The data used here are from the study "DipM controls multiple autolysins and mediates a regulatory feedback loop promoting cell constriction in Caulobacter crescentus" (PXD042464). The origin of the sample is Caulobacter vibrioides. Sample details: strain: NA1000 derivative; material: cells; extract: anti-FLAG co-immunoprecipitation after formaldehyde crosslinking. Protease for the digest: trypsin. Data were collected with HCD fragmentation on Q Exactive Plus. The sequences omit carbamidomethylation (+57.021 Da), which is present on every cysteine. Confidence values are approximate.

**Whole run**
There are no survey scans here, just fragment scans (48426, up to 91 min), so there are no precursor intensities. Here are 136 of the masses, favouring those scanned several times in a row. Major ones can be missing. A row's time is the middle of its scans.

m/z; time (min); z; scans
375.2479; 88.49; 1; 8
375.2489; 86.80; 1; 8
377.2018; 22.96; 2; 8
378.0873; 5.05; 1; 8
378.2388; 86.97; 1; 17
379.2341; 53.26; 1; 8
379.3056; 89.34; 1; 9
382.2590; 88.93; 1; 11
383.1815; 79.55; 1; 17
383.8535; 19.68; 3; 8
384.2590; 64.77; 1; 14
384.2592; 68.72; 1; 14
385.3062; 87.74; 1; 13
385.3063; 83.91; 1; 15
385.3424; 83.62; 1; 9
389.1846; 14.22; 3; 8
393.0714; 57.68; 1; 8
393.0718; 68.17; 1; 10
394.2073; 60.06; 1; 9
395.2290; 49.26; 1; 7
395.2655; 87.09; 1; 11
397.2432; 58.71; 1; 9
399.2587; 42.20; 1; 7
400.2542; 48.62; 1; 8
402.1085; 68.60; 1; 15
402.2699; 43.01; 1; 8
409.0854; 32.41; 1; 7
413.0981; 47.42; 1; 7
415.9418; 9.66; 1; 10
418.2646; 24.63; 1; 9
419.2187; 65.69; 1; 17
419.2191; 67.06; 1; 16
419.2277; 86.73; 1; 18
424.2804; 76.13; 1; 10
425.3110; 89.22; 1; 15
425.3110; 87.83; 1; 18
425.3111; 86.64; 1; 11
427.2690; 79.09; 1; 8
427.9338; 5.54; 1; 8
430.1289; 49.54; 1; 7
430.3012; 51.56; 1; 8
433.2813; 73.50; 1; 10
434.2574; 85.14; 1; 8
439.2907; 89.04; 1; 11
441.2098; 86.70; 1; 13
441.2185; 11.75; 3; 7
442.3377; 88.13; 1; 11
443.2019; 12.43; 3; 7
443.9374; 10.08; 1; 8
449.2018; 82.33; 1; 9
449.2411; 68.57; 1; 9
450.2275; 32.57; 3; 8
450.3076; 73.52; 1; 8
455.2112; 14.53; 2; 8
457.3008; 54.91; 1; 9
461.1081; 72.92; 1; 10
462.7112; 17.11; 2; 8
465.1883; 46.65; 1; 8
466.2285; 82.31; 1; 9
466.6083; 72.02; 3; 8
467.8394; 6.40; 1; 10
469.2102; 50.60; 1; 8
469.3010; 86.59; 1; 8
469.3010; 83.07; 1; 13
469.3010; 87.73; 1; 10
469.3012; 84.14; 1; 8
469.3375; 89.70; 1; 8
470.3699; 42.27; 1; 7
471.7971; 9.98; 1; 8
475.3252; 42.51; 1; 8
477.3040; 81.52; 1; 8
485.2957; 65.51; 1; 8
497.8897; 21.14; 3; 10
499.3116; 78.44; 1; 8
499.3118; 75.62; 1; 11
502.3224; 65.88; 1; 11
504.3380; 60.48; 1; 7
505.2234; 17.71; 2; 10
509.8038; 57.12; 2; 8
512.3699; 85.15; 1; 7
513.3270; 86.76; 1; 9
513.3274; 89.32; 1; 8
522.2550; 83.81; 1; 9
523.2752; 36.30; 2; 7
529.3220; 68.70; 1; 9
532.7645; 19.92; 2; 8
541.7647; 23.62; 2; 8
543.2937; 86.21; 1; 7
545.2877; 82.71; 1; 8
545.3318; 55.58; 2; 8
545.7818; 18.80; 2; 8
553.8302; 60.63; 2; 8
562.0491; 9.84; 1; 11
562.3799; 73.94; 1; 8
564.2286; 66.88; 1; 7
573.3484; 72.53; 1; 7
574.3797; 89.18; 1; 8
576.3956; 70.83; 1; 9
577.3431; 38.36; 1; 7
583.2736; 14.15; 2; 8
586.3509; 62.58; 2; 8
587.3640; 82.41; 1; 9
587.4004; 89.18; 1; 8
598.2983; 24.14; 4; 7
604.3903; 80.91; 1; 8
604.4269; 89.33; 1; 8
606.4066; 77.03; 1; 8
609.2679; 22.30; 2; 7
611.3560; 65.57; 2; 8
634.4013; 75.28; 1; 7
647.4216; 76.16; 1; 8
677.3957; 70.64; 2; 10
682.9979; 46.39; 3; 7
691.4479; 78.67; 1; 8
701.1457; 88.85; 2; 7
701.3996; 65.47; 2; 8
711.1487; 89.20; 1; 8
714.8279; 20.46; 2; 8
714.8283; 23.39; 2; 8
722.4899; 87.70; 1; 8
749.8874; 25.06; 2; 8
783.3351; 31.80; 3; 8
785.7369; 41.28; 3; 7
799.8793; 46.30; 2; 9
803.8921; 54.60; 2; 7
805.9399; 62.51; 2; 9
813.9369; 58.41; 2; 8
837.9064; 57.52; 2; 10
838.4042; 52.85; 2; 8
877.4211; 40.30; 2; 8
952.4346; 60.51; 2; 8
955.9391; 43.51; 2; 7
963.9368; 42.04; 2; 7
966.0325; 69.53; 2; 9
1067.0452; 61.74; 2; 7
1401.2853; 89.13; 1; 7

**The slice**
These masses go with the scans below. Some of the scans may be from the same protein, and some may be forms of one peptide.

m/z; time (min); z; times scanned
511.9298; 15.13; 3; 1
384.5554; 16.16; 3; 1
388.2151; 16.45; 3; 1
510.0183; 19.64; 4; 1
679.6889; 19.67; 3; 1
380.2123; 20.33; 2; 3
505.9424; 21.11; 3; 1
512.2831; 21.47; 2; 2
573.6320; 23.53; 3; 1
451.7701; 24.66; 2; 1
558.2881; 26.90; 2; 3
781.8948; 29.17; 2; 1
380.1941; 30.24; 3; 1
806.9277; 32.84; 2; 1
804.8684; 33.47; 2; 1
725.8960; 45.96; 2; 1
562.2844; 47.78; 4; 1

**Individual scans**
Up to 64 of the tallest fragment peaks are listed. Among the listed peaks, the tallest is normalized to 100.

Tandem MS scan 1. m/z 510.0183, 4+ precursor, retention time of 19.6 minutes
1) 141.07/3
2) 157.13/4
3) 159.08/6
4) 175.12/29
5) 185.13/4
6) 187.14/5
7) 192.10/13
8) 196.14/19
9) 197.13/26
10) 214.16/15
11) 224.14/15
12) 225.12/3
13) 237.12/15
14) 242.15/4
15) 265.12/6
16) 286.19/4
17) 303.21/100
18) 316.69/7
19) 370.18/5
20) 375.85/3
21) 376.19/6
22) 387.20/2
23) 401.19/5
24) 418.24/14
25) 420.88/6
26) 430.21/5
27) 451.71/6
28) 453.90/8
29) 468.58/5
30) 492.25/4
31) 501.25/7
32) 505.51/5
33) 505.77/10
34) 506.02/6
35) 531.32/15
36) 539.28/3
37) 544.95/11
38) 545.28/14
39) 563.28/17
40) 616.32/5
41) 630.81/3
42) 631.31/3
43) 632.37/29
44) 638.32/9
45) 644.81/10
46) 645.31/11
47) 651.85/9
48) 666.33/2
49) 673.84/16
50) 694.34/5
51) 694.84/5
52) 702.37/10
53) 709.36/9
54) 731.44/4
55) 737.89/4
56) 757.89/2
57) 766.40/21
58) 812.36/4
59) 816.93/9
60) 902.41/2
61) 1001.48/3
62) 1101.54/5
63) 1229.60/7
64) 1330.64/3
Peak identities:
ion	m/z
y1	175.12
y2	303.21
y3	418.24
y4	531.32
y5	632.37
y5++	316.69
y6	731.44
y10++	651.85
y11++	702.37
y11+++	468.58
y12++	737.89
y13++	766.40
y14++	816.93
y14+++	544.95
b2	242.15
y2-NH3	286.19
y13-NH3++	757.89
b2-H2O	224.14
b2-NH3	225.12
b3-H2O	387.20
b11-H2O++	644.81
b12-H2O++	694.34
a2	214.16
precursor-H2O++++	505.51
precursor-NH3++++	505.77
internal TG-H2O	141.07
internal TG	159.08
internal YT-CO	237.12
internal YT	265.12
precursor-NH3++++ 13C	506.02
y14+++ 13C	545.28
b11-H2O++ 13C	645.31
b12-H2O++ 13C	694.84
First choice: QLYTGATHRDYVTLDKR (prob. 0.99)
From: Citrate synthase (CCNA_01983, A0A0H3C985)

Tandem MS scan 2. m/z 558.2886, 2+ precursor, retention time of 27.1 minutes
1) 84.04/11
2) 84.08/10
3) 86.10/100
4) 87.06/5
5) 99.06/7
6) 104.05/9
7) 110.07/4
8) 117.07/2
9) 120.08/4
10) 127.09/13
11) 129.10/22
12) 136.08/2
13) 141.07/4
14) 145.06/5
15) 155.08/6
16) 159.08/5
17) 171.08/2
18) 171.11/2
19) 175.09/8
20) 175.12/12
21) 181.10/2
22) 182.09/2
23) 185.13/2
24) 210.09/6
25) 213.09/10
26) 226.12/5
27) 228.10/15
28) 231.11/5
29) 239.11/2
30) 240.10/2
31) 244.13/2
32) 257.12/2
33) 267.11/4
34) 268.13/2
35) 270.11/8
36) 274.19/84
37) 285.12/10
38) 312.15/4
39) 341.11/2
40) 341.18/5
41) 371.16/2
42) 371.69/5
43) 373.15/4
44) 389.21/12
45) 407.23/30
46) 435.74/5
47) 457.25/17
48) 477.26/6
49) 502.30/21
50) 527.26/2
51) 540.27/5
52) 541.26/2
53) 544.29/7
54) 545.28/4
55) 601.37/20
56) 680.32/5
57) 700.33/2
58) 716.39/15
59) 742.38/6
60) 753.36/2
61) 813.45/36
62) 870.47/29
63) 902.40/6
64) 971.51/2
Peak identities:
ion	m/z
y1	175.12
y2	274.19
y3	389.21
y4	502.30
y5	601.37
y6	716.39
y7	813.45
y7++	407.23
y8	870.47
y8++	435.74
y9	971.51
b2	145.06
y9-H2O++	477.26
b3-H2O	228.10
b4-H2O	285.12
a2	117.07
internal GP-CO	127.09
internal TG-H2O	141.07
internal GP	155.08
internal TG	159.08
internal PD	213.09
internal GPD	270.11
internal PDV	312.15
internal TGPD	371.16
internal PDVID	540.27
imm. L/I	86.10
First choice: GSTGPDVIDVR (prob. 0.99)
From: Citrate synthase (CCNA_01983, A0A0H3C985)

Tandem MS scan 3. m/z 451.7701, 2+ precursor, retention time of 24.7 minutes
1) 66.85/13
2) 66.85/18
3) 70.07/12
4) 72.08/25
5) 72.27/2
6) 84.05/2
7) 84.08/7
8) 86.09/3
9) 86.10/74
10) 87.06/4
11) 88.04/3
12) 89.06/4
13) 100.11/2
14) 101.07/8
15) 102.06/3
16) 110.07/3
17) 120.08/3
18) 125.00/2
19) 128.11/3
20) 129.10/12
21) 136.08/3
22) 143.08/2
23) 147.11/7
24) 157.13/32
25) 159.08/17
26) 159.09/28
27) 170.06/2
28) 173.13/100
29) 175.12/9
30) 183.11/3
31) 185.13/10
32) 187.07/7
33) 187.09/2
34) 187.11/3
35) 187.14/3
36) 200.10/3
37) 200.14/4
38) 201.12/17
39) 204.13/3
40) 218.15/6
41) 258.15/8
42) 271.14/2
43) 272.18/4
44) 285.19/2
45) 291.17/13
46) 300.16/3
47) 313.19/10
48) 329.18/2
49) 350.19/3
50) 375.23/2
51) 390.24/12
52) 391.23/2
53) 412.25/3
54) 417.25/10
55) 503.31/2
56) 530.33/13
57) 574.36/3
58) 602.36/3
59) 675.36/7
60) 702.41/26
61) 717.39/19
Peak identities:
ion	m/z
y1	147.11
y2	204.13
y3	291.17
y4	390.24
y5	503.31
y6	574.36
y8	702.41
b2	201.12
b3	258.15
b4	329.18
y1-H2O	129.10
y2-NH3	187.11
b2-H2O	183.11
a2	173.13
internal AA	143.08
internal AI-CO	157.13
internal AI	185.13
internal GAA	200.10
internal LGAA	313.19
imm. V	72.08
imm. K-NH3	84.08
imm. L/I	86.10
First choice: SLGAAIVSGK (prob. 0.99)
From: GntR-family transcriptional regulator (CCNA_01487, A0A0H3C875)

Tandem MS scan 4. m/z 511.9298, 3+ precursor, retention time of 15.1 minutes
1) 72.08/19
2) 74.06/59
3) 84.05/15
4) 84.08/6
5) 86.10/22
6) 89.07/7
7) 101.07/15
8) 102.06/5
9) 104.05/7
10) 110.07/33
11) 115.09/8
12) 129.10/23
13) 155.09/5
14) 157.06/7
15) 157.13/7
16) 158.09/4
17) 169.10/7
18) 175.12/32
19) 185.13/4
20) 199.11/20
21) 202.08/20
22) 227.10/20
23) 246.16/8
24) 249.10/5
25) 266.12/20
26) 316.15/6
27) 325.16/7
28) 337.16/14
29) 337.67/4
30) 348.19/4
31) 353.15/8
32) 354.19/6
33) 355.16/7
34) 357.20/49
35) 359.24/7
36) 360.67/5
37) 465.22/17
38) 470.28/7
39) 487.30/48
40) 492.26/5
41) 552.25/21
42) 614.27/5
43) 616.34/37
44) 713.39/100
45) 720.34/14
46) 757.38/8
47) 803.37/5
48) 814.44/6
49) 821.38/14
Peak identities:
ion	m/z
y1	175.12
y2	246.16
y3	359.24
y4	487.30
y5	616.34
y6	713.39
y6++	357.20
y7	814.44
b3	337.16
b4	465.22
b5	552.25
b6++	325.16
b7	720.34
b7++	360.67
y1-NH3	158.09
y4-NH3	470.28
y6-H2O++	348.19
b6-H2O++	316.15
b8-H2O	803.37
internal LA-CO	157.13
internal PA	169.10
internal LA	185.13
internal TP	199.11
internal PE	227.10
internal QH	266.12
internal HQS	353.15
internal PEQ	355.16
imm. T	74.06
imm. E-H2O	84.05
imm. L/I	86.10
imm. Q	101.07
imm. E	102.06
imm. H	110.07
First choice: AQHQSPATPEQLAR (prob. 0.99)
From: SMc04008-like domain-containing protein (CCNA_01566, A0A0H3C8A5)

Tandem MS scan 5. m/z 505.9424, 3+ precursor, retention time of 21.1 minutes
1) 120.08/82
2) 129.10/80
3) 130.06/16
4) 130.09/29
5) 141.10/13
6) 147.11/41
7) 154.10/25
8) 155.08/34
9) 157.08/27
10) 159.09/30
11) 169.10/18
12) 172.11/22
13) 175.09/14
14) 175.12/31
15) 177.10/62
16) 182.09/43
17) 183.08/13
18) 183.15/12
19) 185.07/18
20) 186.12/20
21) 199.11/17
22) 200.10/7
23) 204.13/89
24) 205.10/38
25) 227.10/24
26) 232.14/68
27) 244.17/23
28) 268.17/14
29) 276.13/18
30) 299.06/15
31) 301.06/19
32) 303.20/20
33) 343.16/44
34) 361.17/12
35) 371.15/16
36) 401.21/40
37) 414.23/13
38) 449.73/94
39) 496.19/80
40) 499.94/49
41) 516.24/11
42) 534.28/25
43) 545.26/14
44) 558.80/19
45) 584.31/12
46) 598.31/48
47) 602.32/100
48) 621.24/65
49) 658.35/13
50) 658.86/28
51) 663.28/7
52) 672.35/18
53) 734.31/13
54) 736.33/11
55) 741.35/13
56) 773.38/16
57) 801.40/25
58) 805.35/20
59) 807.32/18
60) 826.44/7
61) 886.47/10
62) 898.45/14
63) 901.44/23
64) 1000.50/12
Peak identities:
ion	m/z
y1	147.11
y2	204.13
y3	303.20
y10++	558.80
y11++	602.32
y12++	658.86
b2	200.10
y1-H2O	129.10
y1-NH3	130.09
y2-H2O	186.12
y4-NH3	414.23
b2-H2O	182.09
b2-NH3	183.08
b10-H2O++	534.28
b11-H2O++	598.31
a2	172.11
precursor-H2O+++	499.94
First choice: QAISSVRDVEQVGK (prob. 0.90)
From: Large ribosomal subunit protein bL17 (rplQ, B8H4G0)
Probably mixed in: GFAAM(ox)DPER (2+), giving y1 175.12, b2 205.10, b3 276.13, y3 401.21, y4 516.24, y5 663.28, y6 734.31, y7 805.35

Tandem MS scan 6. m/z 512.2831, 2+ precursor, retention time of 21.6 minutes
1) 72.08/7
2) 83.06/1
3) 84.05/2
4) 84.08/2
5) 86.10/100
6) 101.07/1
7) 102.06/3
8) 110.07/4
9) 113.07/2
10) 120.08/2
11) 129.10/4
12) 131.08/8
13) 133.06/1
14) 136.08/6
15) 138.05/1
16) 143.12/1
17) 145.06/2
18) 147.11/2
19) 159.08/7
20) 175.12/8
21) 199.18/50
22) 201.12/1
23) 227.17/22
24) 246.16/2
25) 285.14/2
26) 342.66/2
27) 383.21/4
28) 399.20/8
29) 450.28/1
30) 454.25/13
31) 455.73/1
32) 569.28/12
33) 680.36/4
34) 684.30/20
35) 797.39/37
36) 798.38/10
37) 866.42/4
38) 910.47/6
Peak identities:
ion	m/z
y1	175.12
y2	246.16
y3	383.21
y4	454.25
y5	569.28
y5++	285.14
y6	684.30
y6++	342.66
y7	797.39
y7++	399.20
y8	910.47
b2	227.17
a2	199.18
imm. L/I	86.10
imm. H	110.07
First choice: LLLDDAHAR (prob. 0.99)
From: Ornithine carbamoyltransferase (argF, Q9A653)

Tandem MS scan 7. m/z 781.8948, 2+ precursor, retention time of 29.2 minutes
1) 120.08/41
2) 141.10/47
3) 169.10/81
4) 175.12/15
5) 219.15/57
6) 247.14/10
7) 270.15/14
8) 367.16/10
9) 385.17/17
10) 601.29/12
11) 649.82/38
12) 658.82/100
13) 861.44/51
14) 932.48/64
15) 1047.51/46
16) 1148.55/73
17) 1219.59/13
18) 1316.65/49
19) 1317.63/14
Peak identities:
ion	m/z
y1	175.12
y8	861.44
y9	932.48
y10	1047.51
y11	1148.55
y12	1219.59
y13	1316.65
y13++	658.82
b2	247.14
y12-H2O++	601.29
y13-H2O++	649.82
a2	219.15
internal PA-CO	141.10
internal PA	169.10
internal PAT	270.15
internal PATD	385.17
imm. F	120.08
First choice: FVPATDASSNEGLVR (prob. 0.99)
From: 6-phosphogluconolactonase (pgl, Q9A6N1)

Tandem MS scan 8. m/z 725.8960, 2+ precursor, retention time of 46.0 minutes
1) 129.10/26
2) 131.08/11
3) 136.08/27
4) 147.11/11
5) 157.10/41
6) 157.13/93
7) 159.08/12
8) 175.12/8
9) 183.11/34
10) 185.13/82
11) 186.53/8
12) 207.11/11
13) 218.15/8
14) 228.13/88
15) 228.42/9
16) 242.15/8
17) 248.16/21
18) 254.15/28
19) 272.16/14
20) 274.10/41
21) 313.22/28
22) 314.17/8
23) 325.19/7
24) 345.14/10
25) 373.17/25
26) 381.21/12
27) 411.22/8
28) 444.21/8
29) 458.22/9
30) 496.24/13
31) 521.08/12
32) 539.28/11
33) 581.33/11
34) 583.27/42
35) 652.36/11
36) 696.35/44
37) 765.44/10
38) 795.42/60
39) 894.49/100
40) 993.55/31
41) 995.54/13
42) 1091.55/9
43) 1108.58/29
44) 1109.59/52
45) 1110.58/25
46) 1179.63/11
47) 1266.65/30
Peak identities:
ion	m/z
y1	147.11
y2	218.15
y3	381.21
y4	496.24
y5	583.27
y6	696.35
y7	795.42
y8	894.49
y9	993.55
y10	1108.58
y11	1179.63
y12	1266.65
b2	185.13
b3	272.16
b5	458.22
y1-H2O	129.10
y10-NH3	1091.55
b3-H2O	254.15
b4-H2O	325.19
b6-H2O	539.28
a2	157.13
internal AS-CO	131.08
internal AS	159.08
internal SAD	274.10
internal DVV	314.17
internal ASAD	345.14
internal SADV	373.17
imm. Y	136.08
First choice: LASADVVVLSDYAK (prob. 0.99)
From: Bifunctional protein HldE (hldE, Q9A2C5)
Probably mixed in: VGAINTELAGLYTK (2+), giving b2 157.10, b3 228.13, y2 248.16, y3 411.22, y5 581.33, y6 652.36, y9 995.54

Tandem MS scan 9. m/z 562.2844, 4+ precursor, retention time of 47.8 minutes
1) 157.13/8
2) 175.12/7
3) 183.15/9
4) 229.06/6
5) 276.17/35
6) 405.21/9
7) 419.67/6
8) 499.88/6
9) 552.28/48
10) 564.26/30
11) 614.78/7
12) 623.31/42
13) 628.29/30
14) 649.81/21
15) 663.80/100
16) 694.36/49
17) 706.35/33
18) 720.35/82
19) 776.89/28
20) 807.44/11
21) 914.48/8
Peak identities:
ion	m/z
y1	175.12
y2	276.17
y3	405.21
y4	552.28
y5	623.31
y6	694.36
y7	807.44
b10++	564.26
b12++	628.29
b13++	663.80
b14++	720.35
b15++	776.89
First choice: VDREDRSPGDGAALLAAFETR (prob. 0.99)
From: Bifunctional protein HldE (hldE, Q9A2C5)

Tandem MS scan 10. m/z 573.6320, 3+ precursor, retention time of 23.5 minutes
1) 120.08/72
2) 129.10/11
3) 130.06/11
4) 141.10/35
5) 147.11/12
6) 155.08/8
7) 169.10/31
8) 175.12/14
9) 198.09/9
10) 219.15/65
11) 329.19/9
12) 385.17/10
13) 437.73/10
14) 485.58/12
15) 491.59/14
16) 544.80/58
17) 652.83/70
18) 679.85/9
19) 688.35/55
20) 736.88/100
Peak identities:
ion	m/z
y1	175.12
y10++	544.80
y12++	652.83
y13++	688.35
y14++	736.88
y14+++	491.59
a2	219.15
internal PA-CO	141.10
internal PA	169.10
internal PATD	385.17
imm. F	120.08
First choice: FVPATDASSNEGLVRR (prob. 0.90)
From: 6-phosphogluconolactonase (pgl, Q9A6N1)

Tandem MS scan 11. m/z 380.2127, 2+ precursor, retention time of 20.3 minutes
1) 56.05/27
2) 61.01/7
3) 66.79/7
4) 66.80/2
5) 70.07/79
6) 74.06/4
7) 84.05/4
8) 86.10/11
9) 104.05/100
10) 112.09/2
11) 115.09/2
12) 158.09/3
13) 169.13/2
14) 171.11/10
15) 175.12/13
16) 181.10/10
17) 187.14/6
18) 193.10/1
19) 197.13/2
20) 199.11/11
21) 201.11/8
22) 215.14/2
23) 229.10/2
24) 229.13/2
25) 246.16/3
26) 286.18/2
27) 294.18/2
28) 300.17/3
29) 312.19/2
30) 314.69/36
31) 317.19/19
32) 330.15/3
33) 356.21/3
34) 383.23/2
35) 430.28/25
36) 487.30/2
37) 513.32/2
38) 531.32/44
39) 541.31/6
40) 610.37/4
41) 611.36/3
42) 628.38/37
Peak identities:
ion	m/z
y1	175.12
y2	246.16
y3	317.19
y4	430.28
y5	531.32
y6	628.38
y6++	314.69
b2	229.10
b3	330.15
y1-NH3	158.09
y2-NH3	229.13
y3-NH3	300.17
y5-H2O	513.32
y6-H2O	610.37
a2	201.11
internal PT-CO	171.11
internal PT-H2O	181.10
internal TI-CO	187.14
internal TI-H2O	197.13
internal PT	199.11
internal TI	215.14
internal TIA	286.18
internal PTI-H2O	294.18
internal PTI	312.19
internal PTIA	383.23
imm. P	70.07
imm. T	74.06
imm. L/I	86.10
imm. M	104.05
imm. R-NH3	112.09
First choice: MPTIAAR (prob. 0.99)
From: Citrate synthase (CCNA_01983, A0A0H3C985)

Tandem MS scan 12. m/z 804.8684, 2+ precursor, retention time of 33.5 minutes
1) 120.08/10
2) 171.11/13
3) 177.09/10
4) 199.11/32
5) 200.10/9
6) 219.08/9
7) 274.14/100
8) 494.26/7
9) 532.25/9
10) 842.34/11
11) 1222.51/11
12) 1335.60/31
Peak identities:
ion	m/z
y2	177.09
y3	274.14
b3	200.10
b8	842.34
b12	1222.51
b13	1335.60
internal PT-CO	171.11
internal PT	199.11
internal PPDAL	494.26
imm. F	120.08
First choice: AGAFEDNHPPDALPTG (prob. 0.90)
From: Isoaspartyl peptidase (CCNA_00096, A0A0H3C578)

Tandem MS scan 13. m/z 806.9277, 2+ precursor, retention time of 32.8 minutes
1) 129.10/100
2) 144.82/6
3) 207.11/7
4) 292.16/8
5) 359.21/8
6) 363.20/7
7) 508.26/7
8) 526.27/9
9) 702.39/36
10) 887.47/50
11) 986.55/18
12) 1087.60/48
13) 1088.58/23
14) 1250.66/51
Peak identities:
ion	m/z
y3	359.21
y6	702.39
y8	887.47
y9	986.55
y10	1087.60
y11	1250.66
b3	363.20
b4	526.27
b4-H2O	508.26
a2	207.11
internal YK	292.16
First choice: AYKYTVGQPFVSPR (prob. 0.90)
From: Citrate synthase (CCNA_01983, A0A0H3C985)

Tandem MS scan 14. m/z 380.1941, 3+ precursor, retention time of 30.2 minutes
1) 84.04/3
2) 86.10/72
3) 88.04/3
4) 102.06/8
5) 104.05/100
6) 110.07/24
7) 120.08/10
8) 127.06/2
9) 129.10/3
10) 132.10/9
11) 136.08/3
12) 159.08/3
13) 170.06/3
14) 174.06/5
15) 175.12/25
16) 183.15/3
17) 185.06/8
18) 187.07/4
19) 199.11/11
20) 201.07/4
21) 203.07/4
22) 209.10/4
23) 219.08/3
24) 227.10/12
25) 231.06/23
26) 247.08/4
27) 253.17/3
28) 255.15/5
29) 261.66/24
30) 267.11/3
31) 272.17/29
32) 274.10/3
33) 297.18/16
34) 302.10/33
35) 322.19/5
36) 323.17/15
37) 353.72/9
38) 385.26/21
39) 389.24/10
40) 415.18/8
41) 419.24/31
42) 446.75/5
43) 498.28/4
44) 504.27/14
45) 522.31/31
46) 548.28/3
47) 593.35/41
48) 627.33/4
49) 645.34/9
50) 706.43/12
Peak identities:
ion	m/z
y1	175.12
y2	272.17
y3	385.26
y4	522.31
y4++	261.66
y5	593.35
y5++	297.18
y6	706.43
y6++	353.72
y7++	389.24
y8++	446.75
y9++	504.27
b2	247.08
y2-NH3	255.15
a2	219.08
internal DA-CO	159.08
internal DA	187.07
internal DD-CO	203.07
internal AH	209.10
internal DD	231.06
internal DDA	302.10
internal LAH	322.19
internal DDAL	415.18
internal AHLP	419.24
imm. L/I	86.10
imm. D	88.04
imm. M	104.05
imm. H	110.07
First choice: MDDALAHLPR (prob. 0.99)
From: Bifunctional protein HldE (hldE, Q9A2C5)

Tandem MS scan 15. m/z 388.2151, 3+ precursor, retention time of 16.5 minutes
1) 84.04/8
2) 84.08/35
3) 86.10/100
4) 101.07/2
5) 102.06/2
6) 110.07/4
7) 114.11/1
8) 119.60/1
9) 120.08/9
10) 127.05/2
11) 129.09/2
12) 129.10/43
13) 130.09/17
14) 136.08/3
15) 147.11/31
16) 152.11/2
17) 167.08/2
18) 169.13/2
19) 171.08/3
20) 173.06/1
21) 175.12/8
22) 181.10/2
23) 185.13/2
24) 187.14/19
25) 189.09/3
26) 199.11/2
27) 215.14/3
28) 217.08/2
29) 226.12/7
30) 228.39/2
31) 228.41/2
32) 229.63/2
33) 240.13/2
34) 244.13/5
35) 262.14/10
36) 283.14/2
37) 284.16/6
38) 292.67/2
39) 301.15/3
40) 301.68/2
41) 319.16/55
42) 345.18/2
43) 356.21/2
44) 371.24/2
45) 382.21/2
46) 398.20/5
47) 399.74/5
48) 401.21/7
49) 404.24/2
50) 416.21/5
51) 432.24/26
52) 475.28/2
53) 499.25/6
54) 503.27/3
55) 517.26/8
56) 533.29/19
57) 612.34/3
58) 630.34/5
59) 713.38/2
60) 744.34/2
Peak identities:
ion	m/z
y1	147.11
y2	262.14
y3	319.16
y4	432.24
y5	533.29
b2	217.08
b3	345.18
b4	416.21
b5	517.26
b6	630.34
y1-H2O	129.10
y1-NH3	130.09
y2-H2O	244.13
y3-H2O	301.15
b4-H2O	398.20
b5-H2O	499.25
b6-H2O	612.34
b7-H2O	713.38
a2	189.09
precursor-H2O+++	382.21
internal GD	173.06
internal TL-CO	187.14
internal TL	215.14
imm. K-NH3	84.08
imm. L/I	86.10
First choice: TDKATLTIGDK (prob. 0.99)
From: Citrate synthase (CCNA_01983, A0A0H3C985)

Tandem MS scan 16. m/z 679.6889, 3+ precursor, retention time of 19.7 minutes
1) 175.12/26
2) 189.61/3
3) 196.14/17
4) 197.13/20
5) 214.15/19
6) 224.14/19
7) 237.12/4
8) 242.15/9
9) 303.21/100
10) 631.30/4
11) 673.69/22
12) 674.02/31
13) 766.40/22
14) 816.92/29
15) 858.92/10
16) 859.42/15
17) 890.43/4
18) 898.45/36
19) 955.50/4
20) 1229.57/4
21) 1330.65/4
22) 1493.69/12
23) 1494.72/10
Same neutral mass as scan 1, in a different charge state and at about the same time. Shared peaks include that scan's b2, y1, y2, y13++ and y14++.
Peak identities:
ion	m/z
y1	175.12
y2	303.21
y13++	766.40
y14++	816.92
y15++	898.45
b2	242.15
b2-H2O	224.14
b15-H2O++	858.92
b15-NH3++	859.42
a2	214.15
precursor-H2O+++	673.69
precursor-NH3+++	674.02
First choice: QLYTGATHRDYVTLDKR (prob. 0.90)
From: Citrate synthase (CCNA_01983, A0A0H3C985)

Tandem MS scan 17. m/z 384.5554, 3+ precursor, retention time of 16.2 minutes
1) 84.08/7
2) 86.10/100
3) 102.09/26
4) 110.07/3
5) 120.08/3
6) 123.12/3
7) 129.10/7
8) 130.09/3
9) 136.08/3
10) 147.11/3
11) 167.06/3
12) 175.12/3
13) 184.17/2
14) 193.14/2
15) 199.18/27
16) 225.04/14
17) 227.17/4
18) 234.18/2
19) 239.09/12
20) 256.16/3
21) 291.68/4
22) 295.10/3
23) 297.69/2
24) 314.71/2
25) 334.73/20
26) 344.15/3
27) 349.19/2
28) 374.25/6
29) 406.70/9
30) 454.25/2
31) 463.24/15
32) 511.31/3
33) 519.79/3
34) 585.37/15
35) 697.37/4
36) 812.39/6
Compared with scan 6, this peptide measures about 128.09 Da heavier. The peaks in common include scan 6's b2. Moved by the same mass, divided by the ion's charge: scan 6's y2 to 374.25 (y3 here), y3 to 511.31 (y4 here), y5 to 697.37 (y6 here), y5++ to 349.19 (y6++ here), y6 to 812.39 (y7 here).
Peak identities:
ion	m/z
y1	147.11
y3	374.25
y4	511.31
y4++	256.16
y5++	291.68
y6	697.37
y6++	349.19
y7	812.39
y7++	406.70
y8++	463.24
y9++	519.79
b2	227.17
y1-H2O	129.10
y1-NH3	130.09
a2	199.18
internal LDD	344.15
imm. K-NH3	84.08
imm. L/I	86.10
imm. H	110.07
First choice: LLLDDAHARK (prob. 0.99)
From: Ornithine carbamoyltransferase (argF, Q9A653)

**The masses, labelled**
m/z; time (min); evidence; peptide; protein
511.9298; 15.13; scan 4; AQHQSPATPEQLAR; SMc04008-like domain-containing protein (A0A0H3C8A5)
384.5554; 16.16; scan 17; LLLDDAHARK; argF
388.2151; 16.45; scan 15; TDKATLTIGDK; Citrate synthase (A0A0H3C985)
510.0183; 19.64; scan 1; QLYTGATHRDYVTLDKR; Citrate synthase (A0A0H3C985)
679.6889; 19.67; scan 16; QLYTGATHRDYVTLDKR; Citrate synthase (A0A0H3C985)
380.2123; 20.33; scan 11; MPTIAAR; Citrate synthase (A0A0H3C985)
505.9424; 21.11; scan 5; QAISSVRDVEQVGK; rplQ
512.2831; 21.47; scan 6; LLLDDAHAR; argF
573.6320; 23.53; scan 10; FVPATDASSNEGLVRR; pgl
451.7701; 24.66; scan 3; SLGAAIVSGK; GntR-family transcriptional regulator (A0A0H3C875)
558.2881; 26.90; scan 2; GSTGPDVIDVR; Citrate synthase (A0A0H3C985)
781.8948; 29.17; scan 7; FVPATDASSNEGLVR; pgl
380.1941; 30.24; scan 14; MDDALAHLPR; hldE
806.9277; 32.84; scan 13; AYKYTVGQPFVSPR; Citrate synthase (A0A0H3C985)
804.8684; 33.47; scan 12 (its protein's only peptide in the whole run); AGAFEDNHPPDALPTG; Isoaspartyl peptidase (A0A0H3C578) (rests on one peptide)
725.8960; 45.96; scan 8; LASADVVVLSDYAK; hldE
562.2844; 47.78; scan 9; VDREDRSPGDGAALLAAFETR; hldE

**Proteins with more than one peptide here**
- Scans 1, 2, 11, 13, 15 and 16: 5 peptides of Citrate synthase (CCNA_01983, A0A0H3C985). These scans cover residues 2-12, 21-31, 168-188 and 410-426 of its 426 residues.
- Scans 6 and 17: 2 peptides of Ornithine carbamoyltransferase (argF, Q9A653). These scans cover residues 20-29 of its 311 residues.
- Scans 7 and 10: 2 peptides of 6-phosphogluconolactonase (pgl, Q9A6N1). These scans cover residues 75-90 of its 232 residues.
- Scans 8, 9 and 14: 3 peptides of Bifunctional protein HldE (hldE, Q9A2C5). These scans cover residues 1-10 and 124-158 of its 483 residues.